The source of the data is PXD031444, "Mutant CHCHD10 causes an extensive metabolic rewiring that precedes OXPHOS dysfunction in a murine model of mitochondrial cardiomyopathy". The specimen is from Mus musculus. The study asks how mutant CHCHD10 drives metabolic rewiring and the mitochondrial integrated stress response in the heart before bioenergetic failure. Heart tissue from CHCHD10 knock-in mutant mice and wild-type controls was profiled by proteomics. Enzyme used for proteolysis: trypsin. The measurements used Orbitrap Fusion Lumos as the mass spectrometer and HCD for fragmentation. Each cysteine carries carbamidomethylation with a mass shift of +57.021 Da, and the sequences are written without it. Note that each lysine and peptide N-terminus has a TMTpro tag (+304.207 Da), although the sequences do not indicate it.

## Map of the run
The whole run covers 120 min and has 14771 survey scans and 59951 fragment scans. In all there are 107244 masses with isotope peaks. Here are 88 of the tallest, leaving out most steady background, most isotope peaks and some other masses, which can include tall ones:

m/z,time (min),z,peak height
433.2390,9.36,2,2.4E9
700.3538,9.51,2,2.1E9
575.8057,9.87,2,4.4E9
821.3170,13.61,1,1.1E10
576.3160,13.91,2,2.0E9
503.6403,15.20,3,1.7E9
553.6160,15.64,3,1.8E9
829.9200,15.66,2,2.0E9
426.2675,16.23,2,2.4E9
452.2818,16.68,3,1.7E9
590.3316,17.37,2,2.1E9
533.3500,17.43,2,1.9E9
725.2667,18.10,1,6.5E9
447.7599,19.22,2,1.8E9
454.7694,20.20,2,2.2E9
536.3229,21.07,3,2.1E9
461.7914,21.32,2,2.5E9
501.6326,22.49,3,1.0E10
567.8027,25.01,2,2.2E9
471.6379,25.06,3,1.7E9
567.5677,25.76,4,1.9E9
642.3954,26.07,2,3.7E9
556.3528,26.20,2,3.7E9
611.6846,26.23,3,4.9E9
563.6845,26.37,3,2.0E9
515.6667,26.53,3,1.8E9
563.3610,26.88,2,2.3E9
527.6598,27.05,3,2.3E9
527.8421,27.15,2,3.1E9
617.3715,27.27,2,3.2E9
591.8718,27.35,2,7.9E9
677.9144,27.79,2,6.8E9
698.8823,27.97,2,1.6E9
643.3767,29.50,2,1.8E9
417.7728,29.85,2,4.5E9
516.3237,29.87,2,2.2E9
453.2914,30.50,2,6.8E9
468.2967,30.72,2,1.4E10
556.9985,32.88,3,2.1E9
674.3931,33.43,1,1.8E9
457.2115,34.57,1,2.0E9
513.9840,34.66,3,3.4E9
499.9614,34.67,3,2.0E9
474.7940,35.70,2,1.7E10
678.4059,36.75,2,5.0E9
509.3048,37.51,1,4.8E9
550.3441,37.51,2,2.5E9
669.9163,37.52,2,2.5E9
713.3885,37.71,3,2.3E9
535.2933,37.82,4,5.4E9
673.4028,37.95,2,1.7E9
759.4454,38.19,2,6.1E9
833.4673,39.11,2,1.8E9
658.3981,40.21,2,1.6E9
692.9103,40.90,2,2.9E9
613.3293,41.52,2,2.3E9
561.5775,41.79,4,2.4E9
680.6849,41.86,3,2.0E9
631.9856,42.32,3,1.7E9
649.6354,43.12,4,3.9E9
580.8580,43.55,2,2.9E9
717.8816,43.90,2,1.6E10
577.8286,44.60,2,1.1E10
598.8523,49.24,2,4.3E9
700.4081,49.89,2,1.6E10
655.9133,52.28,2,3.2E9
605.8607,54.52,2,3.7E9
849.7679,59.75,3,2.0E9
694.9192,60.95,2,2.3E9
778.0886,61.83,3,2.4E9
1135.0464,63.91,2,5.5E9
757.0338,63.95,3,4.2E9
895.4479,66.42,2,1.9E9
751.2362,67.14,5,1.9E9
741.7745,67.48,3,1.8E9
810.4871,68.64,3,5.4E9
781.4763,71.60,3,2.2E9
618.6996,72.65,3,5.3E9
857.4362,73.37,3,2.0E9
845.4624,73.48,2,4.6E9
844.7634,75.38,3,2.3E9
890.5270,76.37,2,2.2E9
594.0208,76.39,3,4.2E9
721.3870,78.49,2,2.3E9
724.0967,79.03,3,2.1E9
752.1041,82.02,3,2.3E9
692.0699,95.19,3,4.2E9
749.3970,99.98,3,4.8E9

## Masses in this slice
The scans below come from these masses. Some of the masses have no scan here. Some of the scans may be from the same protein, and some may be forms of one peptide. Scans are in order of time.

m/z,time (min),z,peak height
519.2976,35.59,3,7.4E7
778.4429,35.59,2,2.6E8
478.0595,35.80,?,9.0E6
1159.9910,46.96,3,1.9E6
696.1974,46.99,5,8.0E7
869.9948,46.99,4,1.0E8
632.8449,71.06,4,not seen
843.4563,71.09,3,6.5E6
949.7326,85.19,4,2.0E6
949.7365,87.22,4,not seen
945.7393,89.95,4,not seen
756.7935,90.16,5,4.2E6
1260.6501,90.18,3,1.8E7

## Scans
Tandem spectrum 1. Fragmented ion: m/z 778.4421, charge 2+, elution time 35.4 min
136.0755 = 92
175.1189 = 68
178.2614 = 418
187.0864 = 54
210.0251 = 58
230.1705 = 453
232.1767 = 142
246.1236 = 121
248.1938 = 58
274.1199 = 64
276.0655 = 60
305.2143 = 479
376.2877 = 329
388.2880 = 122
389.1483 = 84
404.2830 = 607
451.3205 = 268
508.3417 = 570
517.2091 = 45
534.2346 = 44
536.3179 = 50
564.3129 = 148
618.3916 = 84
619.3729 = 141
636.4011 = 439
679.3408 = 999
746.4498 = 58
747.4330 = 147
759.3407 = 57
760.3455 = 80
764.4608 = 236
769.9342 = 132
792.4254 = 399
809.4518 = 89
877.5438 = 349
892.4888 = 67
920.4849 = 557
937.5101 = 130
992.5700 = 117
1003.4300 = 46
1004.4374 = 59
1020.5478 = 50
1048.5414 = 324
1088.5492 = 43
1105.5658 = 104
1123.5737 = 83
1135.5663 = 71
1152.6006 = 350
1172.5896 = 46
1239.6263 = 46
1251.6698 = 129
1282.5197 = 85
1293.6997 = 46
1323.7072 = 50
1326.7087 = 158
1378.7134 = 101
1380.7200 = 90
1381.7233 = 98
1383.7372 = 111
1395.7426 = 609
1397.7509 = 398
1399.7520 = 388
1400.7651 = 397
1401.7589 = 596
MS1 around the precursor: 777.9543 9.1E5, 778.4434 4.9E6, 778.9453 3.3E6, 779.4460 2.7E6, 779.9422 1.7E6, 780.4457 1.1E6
Ions assigned: int(CD) (276.07), intact tag (305.21), a1+ (376.29), int(CDL) (389.15), b1+ (404.28), y1+ (451.32), y2+ (508.34), int(CDLQ) (517.21), a2+ (536.32), b2+ (564.31), y3-H2O+ (618.39), y3-NH3+ (619.37), y3+ (636.40), b3+ (679.34), y4-H2O+ (746.45), y4-NH3+ (747.43), y4+ (764.46), precursor-NH3++ (769.93), b4+ (792.43), y5+ (877.54), a5+ (892.49), b5+ (920.48), y6+ (992.57), a6+ (1020.55), b6+ (1048.54), b7+ (1105.57), y7-NH3+ (1135.57), y7+ (1152.60)
Rank 1: VCDLQQGK
Match probability: 99%
From: Myomesin 2 (Myom2, Q14BI5)

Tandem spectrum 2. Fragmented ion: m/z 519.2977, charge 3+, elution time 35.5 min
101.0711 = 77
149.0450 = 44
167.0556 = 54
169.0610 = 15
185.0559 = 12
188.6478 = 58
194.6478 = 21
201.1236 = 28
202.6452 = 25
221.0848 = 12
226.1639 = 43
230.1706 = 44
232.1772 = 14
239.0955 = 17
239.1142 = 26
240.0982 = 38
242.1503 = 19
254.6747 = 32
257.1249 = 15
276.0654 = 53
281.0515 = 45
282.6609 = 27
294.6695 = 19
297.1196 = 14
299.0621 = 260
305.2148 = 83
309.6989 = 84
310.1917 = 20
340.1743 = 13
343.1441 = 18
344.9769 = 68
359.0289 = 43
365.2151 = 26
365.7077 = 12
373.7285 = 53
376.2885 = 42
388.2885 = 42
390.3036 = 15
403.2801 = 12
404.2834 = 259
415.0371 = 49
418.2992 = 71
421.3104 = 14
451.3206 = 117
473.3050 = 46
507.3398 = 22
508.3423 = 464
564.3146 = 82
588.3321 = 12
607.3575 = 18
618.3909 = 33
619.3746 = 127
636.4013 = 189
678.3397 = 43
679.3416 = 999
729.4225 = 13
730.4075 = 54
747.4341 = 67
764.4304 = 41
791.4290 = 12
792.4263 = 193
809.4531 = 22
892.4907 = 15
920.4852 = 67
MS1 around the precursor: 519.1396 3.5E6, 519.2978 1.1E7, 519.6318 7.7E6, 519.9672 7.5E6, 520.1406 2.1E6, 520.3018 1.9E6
Same neutral mass as scan 1, at another charge and at about the same time. Recurring here: scan 1's b1+, b2+, b3+, b4+, b5+, y1+, y2+ and y3+.
Ions assigned: immonium Q (101.07), y1++ (226.16), int(LQ) (242.15), y2++ (254.67), int(QQ) (257.12), int(CD) (276.07), intact tag (305.21), y3-NH3++ (310.19), a1+ (376.29), b1+ (404.28), y1+ (451.32), y2+ (508.34), b2+ (564.31), y3-H2O+ (618.39), y3-NH3+ (619.37), y3+ (636.40), b3+ (679.34), y4-NH3+ (747.43), a4+ (764.43), b4+ (792.43), a5+ (892.49), b5+ (920.49)
Rank 1: VCDLQQGK
Match probability: 99%
From: Myomesin 2 (Myom2, Q14BI5)

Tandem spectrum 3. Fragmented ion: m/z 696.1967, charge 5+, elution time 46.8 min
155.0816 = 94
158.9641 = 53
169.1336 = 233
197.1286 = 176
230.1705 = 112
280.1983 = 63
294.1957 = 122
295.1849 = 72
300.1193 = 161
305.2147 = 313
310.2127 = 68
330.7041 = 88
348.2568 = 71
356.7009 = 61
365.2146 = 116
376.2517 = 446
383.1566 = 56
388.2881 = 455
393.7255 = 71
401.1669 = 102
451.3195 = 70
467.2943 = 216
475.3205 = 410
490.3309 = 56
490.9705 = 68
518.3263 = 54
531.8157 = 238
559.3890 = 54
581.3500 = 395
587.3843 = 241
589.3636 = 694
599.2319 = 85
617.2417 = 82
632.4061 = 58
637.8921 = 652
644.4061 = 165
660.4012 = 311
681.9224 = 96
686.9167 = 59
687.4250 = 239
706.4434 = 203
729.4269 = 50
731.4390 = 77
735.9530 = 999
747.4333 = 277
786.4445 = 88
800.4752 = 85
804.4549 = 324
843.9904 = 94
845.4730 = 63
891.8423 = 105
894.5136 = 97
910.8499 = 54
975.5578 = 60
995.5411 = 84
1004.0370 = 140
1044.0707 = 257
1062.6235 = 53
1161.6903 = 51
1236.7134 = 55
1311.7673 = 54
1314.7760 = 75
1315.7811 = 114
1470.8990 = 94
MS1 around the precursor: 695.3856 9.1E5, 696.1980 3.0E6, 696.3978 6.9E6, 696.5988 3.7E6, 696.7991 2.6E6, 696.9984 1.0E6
Ions assigned: int(GP) (155.08), int(PV-CO) (169.13), int(PV) (197.13), int(PSD) (300.12), intact tag (305.21), int(PVL) (310.21), a1+ (348.26), b1+ (376.25), int(PSDT) (401.17), y1+ (451.32), y6++ (467.29), b2+ (475.32), int(GK) (490.33), y11+++ (490.97), y7++ (531.82), y8++ (581.35), int(PGK) (587.38), b3+ (589.36), int(PSDTSE) (617.24), a4+ (632.41), y9++ (637.89), int(GPGK) (644.41), b4+ (660.40), b9-H2O++ (686.92), y10++ (687.43), y4+ (706.44), b5-H2O+ (729.43), y11++ (735.95), b5+ (747.43), b6-H2O+ (786.44), y12++ (800.48), b6+ (804.45), y13++ (843.99), b12++ (845.47), y20+++ (891.84), y14++ (894.51), y21+++ (910.85), y16++ (995.54), b15++ (1004.04), y17++ (1044.07), y7+ (1062.62), y8+ (1161.69), y11+ (1470.90)
Rank 1: AVNASGPGKPSDTSEPVLVEARPGTK
Match probability: 99%
From: Myomesin 2 (Myom2, Q14BI5)

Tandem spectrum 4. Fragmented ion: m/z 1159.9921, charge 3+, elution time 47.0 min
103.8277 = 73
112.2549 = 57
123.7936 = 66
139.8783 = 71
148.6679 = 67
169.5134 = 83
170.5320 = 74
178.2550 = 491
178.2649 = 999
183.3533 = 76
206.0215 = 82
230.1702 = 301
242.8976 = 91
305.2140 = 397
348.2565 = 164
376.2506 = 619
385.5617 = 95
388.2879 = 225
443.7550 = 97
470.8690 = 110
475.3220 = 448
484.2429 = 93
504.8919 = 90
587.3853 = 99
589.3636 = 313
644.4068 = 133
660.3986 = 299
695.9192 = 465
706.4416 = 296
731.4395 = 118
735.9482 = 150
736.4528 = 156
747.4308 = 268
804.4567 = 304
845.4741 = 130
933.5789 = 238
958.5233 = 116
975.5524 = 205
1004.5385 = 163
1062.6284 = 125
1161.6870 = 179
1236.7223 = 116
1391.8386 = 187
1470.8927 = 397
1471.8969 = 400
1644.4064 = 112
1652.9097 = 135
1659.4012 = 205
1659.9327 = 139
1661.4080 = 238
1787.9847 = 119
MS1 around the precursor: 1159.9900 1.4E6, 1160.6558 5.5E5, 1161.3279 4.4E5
Ions assigned: intact tag (305.21), a1+ (348.26), b1+ (376.25), b2+ (475.32), int(PGK) (587.39), b3+ (589.36), int(GPGK) (644.41), b4+ (660.40), b9++ (695.92), y4+ (706.44), y11++ (735.95), y11++ 13C (736.45), b5+ (747.43), b6+ (804.46), b12++ (845.47), y6+ (933.58), b8+ (958.52), y7+ (1062.63), y8+ (1161.69), y11+ (1470.89), y11+ 13C (1471.90)
Rank 1: AVNASGPGKPSDTSEPVLVEARPGTK as its M+1 isotope
Match probability: 99%
From: Myomesin 2 (Myom2, Q14BI5)

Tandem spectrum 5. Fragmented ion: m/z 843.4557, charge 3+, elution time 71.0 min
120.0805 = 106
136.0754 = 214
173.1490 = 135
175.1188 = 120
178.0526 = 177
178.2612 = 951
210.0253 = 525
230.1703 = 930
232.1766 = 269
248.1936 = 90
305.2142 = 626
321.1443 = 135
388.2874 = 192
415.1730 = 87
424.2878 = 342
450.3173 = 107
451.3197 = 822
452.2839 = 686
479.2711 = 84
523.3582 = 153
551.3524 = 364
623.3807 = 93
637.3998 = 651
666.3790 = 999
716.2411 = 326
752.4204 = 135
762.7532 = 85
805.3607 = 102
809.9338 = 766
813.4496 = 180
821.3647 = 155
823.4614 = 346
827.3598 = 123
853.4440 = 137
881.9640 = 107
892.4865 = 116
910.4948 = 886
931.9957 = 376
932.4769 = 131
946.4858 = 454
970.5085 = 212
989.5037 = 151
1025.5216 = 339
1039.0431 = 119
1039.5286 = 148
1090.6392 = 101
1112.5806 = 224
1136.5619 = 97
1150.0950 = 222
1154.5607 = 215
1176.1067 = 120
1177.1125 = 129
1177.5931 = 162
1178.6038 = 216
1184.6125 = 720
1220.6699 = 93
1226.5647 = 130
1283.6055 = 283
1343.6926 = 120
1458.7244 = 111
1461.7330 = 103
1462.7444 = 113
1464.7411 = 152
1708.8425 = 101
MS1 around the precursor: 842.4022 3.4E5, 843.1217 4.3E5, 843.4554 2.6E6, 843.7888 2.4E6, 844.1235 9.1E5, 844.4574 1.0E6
Ions assigned: immonium F (120.08), intact tag (305.21), a1+ (424.29), y1+ (451.32), b1+ (452.28), a2+ (523.36), b2+ (551.35), b5++ (623.38), y2+ (637.40), b3+ (666.38), b7++ (752.42), b8++ (809.93), b4+ (813.45), y4+ (823.46), b9++ (853.44), b10++ (881.96), y5-H2O+ (892.49), y5+ (910.49), y10++ (932.00), b11++ (946.49), y11++ (989.50), y6+ (1025.52), y12++ (1039.04), b12++ (1039.53), y7-H2O+ (1136.56), y7+ (1154.56), y8+ (1283.61)
Rank 1: FVDFKEEDSGEWK
Match probability: 99%
From: Myomesin 2 (Myom2, Q14BI5)

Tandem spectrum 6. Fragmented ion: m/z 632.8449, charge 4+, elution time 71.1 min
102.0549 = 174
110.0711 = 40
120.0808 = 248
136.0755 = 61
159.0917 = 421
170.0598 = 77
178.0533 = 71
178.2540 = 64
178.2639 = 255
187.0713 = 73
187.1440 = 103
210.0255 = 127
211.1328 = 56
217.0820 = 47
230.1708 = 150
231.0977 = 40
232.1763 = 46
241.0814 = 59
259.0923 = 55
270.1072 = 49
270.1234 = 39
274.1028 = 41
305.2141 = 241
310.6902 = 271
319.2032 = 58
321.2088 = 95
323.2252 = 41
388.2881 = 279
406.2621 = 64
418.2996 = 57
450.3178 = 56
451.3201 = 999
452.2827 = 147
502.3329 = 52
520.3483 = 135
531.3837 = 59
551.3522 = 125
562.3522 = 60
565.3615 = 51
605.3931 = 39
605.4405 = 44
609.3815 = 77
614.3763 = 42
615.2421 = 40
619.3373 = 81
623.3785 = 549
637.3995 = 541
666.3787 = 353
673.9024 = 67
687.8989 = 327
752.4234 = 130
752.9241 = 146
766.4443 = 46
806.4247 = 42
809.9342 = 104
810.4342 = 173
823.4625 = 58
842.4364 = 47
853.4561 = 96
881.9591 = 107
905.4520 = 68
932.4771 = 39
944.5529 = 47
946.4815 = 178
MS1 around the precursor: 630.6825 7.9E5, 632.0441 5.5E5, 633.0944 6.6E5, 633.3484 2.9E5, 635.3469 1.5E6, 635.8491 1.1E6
Same neutral mass as scan 5, at another charge and at about the same time. Shared peaks include scan 5's b7++, b8++, b9++, b10++, b11++, y1+, y2+ and y4+.
Ions assigned: immonium E (102.05), immonium F (120.08), immonium W (159.09), int(GE) (187.07), int(EE-CO) (231.10), int(EE-H2O) (241.08), int(EE) (259.09), int(SGE) (274.10), intact tag (305.21), y2-NH3++ (310.69), y2++ (319.20), y1+ (451.32), b1+ (452.28), b2+ (551.35), int(KE) (562.35), b5-H2O++ (614.38), b5++ (623.38), y2+ (637.40), b3+ (666.38), b6++ (687.90), b7++ (752.42), b7++ 13C (752.92), y3+ (766.44), int(KEED) (806.42), b8++ (809.93), b8++ 13C (810.43), y4+ (823.46), b9++ (853.46), b10++ (881.96), b11++ (946.48)
Rank 1: FVDFKEEDSGEWK
Match probability: 99%
From: Myomesin 2 (Myom2, Q14BI5)

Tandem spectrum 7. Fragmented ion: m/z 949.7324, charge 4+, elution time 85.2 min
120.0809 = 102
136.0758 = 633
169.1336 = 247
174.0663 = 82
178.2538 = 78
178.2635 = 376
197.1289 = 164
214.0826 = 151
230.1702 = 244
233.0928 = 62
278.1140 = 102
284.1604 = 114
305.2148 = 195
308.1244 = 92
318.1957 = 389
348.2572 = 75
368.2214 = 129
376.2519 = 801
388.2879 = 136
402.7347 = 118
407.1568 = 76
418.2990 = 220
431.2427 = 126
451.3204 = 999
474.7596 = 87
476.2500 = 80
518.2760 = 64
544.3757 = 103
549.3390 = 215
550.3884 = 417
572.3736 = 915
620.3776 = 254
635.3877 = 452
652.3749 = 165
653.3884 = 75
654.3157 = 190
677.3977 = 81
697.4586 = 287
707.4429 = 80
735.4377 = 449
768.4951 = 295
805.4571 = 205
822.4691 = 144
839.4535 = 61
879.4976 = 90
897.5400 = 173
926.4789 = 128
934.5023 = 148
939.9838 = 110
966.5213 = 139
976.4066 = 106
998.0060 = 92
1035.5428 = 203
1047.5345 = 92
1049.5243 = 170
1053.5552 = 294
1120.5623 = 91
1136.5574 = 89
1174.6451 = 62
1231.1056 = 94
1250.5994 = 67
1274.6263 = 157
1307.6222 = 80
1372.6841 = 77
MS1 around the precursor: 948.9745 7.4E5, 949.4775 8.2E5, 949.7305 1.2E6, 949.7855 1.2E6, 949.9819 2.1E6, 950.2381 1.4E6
Ions assigned: immonium F (120.08), immonium Y (136.08), int(PV-CO) (169.13), int(PV) (197.13), int(SPV) (284.16), intact tag (305.21), int(YSG) (308.12), a1+ (348.26), b1+ (376.25), y1+ (451.32), a3+ (544.38), b3+ (572.37), y2-H2O+ (635.39), y2+ (653.39), a4+ (707.44), b4+ (735.44), b5+ (822.47), y4+ (839.45), b6+ (879.50), y10++ (939.98), b7+ (966.52), b8-H2O+ (1035.54), b8+ (1053.56)
Rank 1: APVYSGSSPVSGYFVDFKEEDSGEW[Oxidation]K
Match probability: 90%
From: Myomesin 2 (Myom2, Q14BI5)

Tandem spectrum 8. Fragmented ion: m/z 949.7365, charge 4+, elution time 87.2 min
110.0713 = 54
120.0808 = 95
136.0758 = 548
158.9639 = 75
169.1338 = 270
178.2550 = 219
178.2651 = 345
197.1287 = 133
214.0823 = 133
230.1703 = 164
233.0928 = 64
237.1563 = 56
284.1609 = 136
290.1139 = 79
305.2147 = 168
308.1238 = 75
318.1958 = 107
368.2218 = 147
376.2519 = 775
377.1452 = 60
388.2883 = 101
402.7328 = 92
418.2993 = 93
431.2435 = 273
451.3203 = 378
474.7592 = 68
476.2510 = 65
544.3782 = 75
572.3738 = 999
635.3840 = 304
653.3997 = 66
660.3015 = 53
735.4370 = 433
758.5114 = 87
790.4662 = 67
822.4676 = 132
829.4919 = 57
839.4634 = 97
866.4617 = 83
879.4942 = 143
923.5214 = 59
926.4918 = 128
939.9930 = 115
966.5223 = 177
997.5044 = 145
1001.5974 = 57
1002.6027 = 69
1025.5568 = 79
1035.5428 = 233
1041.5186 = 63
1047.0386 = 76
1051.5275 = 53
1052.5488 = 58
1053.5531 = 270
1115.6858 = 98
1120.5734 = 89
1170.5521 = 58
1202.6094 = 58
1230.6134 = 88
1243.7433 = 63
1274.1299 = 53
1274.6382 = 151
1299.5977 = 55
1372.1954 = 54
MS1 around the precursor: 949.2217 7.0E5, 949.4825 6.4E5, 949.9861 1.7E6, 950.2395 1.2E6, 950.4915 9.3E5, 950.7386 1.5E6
The same precursor as scan 7, but 2 min later. Recurring here: that scan's b5+, b6+, b7+, b8+, y1+, y2+, y4+ and y10++.
Ions assigned: immonium F (120.08), immonium Y (136.08), int(PV-CO) (169.13), int(PV) (197.13), int(SPV) (284.16), int(YSG-H2O) (290.11), intact tag (305.21), int(YSG) (308.12), b1+ (376.25), y1+ (451.32), a3+ (544.38), b3+ (572.37), y2-H2O+ (635.38), y2+ (653.40), b4+ (735.44), b5+ (822.47), y4+ (839.46), y9++ (866.46), b6+ (879.49), y5+ (926.49), y10++ (939.99), b7+ (966.52), y11++ (997.50), a8+ (1025.56), b8-H2O+ (1035.54), y6+ (1041.52), y12++ (1047.04), b8+ (1053.55), y13++ (1120.57), y7+ (1170.55), y15++ (1230.61), y16++ (1274.13), y16++ 13C (1274.64), y8+ (1299.60), y18++ (1372.20)
Rank 1: APVYSGSSPVSGYFVDFKEEDSGEW[Oxidation]K
Match probability: 90%
From: Myomesin 2 (Myom2, Q14BI5)

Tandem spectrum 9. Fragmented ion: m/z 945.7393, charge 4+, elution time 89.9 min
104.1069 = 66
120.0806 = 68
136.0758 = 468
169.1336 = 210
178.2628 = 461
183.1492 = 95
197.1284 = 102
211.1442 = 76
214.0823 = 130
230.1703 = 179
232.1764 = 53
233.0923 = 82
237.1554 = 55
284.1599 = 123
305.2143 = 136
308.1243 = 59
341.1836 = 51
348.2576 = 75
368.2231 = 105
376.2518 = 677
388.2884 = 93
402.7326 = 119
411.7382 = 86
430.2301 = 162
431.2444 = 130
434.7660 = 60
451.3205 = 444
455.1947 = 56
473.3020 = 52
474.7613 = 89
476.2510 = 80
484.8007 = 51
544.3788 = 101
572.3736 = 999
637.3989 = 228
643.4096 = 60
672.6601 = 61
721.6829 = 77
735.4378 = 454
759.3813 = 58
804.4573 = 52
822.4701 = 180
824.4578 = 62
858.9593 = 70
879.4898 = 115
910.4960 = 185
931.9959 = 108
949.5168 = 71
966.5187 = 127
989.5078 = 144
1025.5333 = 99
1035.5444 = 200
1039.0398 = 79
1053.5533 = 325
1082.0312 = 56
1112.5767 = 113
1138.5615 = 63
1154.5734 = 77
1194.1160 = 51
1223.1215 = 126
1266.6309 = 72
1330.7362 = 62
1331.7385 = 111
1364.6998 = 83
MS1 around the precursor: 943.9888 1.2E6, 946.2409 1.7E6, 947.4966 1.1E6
Compared with scan 7, the neutral mass is about 15.97 Da lighter. Shared peaks include that scan's b1+, b3+, b4+, b5+, b6+, b7+, b8+ and y1+. Shifted by that mass, divided by the ion's charge: scan 7's y10++ to 932.00.
Ions assigned: immonium F (120.08), immonium Y (136.08), int(PV-CO) (169.13), int(PV) (197.13), int(SPV) (284.16), intact tag (305.21), int(YSG) (308.12), int(PVSG) (341.18), a1+ (348.26), b1+ (376.25), y1+ (451.32), int(SGYF) (455.19), b2+ (473.30), a3+ (544.38), b3+ (572.37), y2+ (637.40), b4+ (735.44), b5-H2O+ (804.46), b5+ (822.47), b6+ (879.49), y5+ (910.50), y10++ (932.00), b7+ (966.52), y11++ (989.51), y6+ (1025.53), b8-H2O+ (1035.54), y12++ (1039.04), b8+ (1053.55), y13++ (1112.58), y7+ (1154.57), y14++ (1194.12)
Rank 1: APVYSGSSPVSGYFVDFKEEDSGEWK
Match probability: 99%
From: Myomesin 2 (Myom2, Q14BI5)

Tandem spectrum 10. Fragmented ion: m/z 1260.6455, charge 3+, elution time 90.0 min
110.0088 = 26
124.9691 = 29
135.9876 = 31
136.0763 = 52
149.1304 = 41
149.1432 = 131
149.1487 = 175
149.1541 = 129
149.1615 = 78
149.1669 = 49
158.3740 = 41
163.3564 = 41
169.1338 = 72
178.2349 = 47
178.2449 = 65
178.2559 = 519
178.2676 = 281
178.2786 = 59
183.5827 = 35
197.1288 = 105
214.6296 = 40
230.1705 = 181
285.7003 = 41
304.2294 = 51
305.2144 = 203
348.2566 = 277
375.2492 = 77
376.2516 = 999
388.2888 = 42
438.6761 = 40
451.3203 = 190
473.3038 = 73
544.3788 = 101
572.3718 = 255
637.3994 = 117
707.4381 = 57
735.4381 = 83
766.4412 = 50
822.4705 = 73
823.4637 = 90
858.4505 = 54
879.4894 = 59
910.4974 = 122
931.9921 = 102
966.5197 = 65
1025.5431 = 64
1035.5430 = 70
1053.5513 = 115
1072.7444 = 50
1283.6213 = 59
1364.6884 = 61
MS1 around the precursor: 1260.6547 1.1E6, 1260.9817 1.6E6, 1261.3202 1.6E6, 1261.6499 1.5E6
The same neutral mass as scan 9, at another charge and at about the same time. The peaks in common include that scan's b5+, b6+, b7+, b8+, y1+, y2+, y5+ and y10++.
Ions assigned: immonium Y (136.08), int(PV-CO) (169.13), int(PV) (197.13), intact tag (305.21), a1+ (348.26), b1+ (376.25), y1+ (451.32), b2+ (473.30), a3+ (544.38), b3+ (572.37), y2+ (637.40), a4+ (707.44), b4+ (735.44), y3+ (766.44), b5+ (822.47), y4+ (823.46), y9++ (858.45), b6+ (879.49), y5+ (910.50), y10++ (931.99), b7+ (966.52), b8-H2O+ (1035.54), b8+ (1053.55)
Rank 1: APVYSGSSPVSGYFVDFKEEDSGEWK
Match probability: 99%
From: Myomesin 2 (Myom2, Q14BI5)

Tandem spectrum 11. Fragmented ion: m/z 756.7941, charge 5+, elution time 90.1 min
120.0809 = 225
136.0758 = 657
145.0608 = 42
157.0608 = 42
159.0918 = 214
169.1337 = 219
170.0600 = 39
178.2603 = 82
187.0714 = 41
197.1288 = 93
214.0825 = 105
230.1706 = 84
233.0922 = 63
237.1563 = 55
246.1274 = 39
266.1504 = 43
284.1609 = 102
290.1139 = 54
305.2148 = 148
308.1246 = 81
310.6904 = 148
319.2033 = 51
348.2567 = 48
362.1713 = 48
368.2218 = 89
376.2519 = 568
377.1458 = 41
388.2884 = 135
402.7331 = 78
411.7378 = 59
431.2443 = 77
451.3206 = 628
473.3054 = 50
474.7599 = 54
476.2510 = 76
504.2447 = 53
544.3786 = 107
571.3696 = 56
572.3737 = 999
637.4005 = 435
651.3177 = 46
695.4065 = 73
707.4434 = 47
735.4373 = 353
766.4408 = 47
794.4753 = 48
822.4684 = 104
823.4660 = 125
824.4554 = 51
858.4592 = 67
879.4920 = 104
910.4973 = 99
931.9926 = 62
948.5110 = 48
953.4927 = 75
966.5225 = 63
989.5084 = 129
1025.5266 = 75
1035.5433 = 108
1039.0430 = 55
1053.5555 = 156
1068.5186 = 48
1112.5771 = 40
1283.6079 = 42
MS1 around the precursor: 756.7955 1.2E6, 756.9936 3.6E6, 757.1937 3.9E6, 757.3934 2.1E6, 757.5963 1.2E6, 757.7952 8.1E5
The same neutral mass as scan 9, at another charge and at about the same time. Shared peaks include that scan's y1+, y2+, y5+, y6+, y10++, y11++, y12++ and y13++.
Ions assigned: immonium F (120.08), immonium Y (136.08), int(SG) (145.06), immonium W (159.09), int(PV-CO) (169.13), int(GE) (187.07), int(PV) (197.13), int(SPV-H2O) (266.15), int(SPV) (284.16), int(YSG-H2O) (290.11), intact tag (305.21), int(YSG) (308.12), y2-NH3++ (310.69), y2++ (319.20), a1+ (348.26), int(FVD) (362.17), b1+ (376.25), y1+ (451.32), b2+ (473.31), int(PVYSG) (504.24), a3+ (544.38), b3+ (572.37), y2+ (637.40), int(PVSGYF) (651.32), int(DFK) (695.41), a4+ (707.44), b4+ (735.44), y3+ (766.44), a5+ (794.48), b5+ (822.47), y4+ (823.47), y9++ (858.46), b6+ (879.49), y5+ (910.50), y10++ (931.99), b7-H2O+ (948.51), b7+ (966.52), y11++ (989.51), y6+ (1025.53), b8-H2O+ (1035.54), y12++ (1039.04), b8+ (1053.56), y13++ (1112.58), y8+ (1283.61)
Rank 1: APVYSGSSPVSGYFVDFKEEDSGEWK
Match probability: 99%
From: Myomesin 2 (Myom2, Q14BI5)

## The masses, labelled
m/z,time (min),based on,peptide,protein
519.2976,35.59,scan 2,VCDLQQGK,Myom2
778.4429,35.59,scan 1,VCDLQQGK,Myom2
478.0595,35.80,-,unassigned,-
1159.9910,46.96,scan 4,AVNASGPGKPSDTSEPVLVEARPGTK as its M+1 isotope,Myom2
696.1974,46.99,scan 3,AVNASGPGKPSDTSEPVLVEARPGTK,Myom2
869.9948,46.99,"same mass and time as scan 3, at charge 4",AVNASGPGKPSDTSEPVLVEARPGTK,Myom2
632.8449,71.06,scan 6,FVDFKEEDSGEWK,Myom2
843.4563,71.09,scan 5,FVDFKEEDSGEWK,Myom2
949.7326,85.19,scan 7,APVYSGSSPVSGYFVDFKEEDSGEW[Oxidation]K,Myom2
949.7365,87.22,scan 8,APVYSGSSPVSGYFVDFKEEDSGEW[Oxidation]K,Myom2
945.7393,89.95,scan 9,APVYSGSSPVSGYFVDFKEEDSGEWK,Myom2
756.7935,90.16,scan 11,APVYSGSSPVSGYFVDFKEEDSGEWK,Myom2
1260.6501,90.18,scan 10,APVYSGSSPVSGYFVDFKEEDSGEWK,Myom2

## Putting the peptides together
- Scans 1, 2, 3, 4, 5, 6, 7, 8, 9, 10 and 11: 4 peptides of Myomesin 2 (Myom2, Q14BI5). These scans cover residues 835-860, 874-881 and 889-914 of its 1463 residues.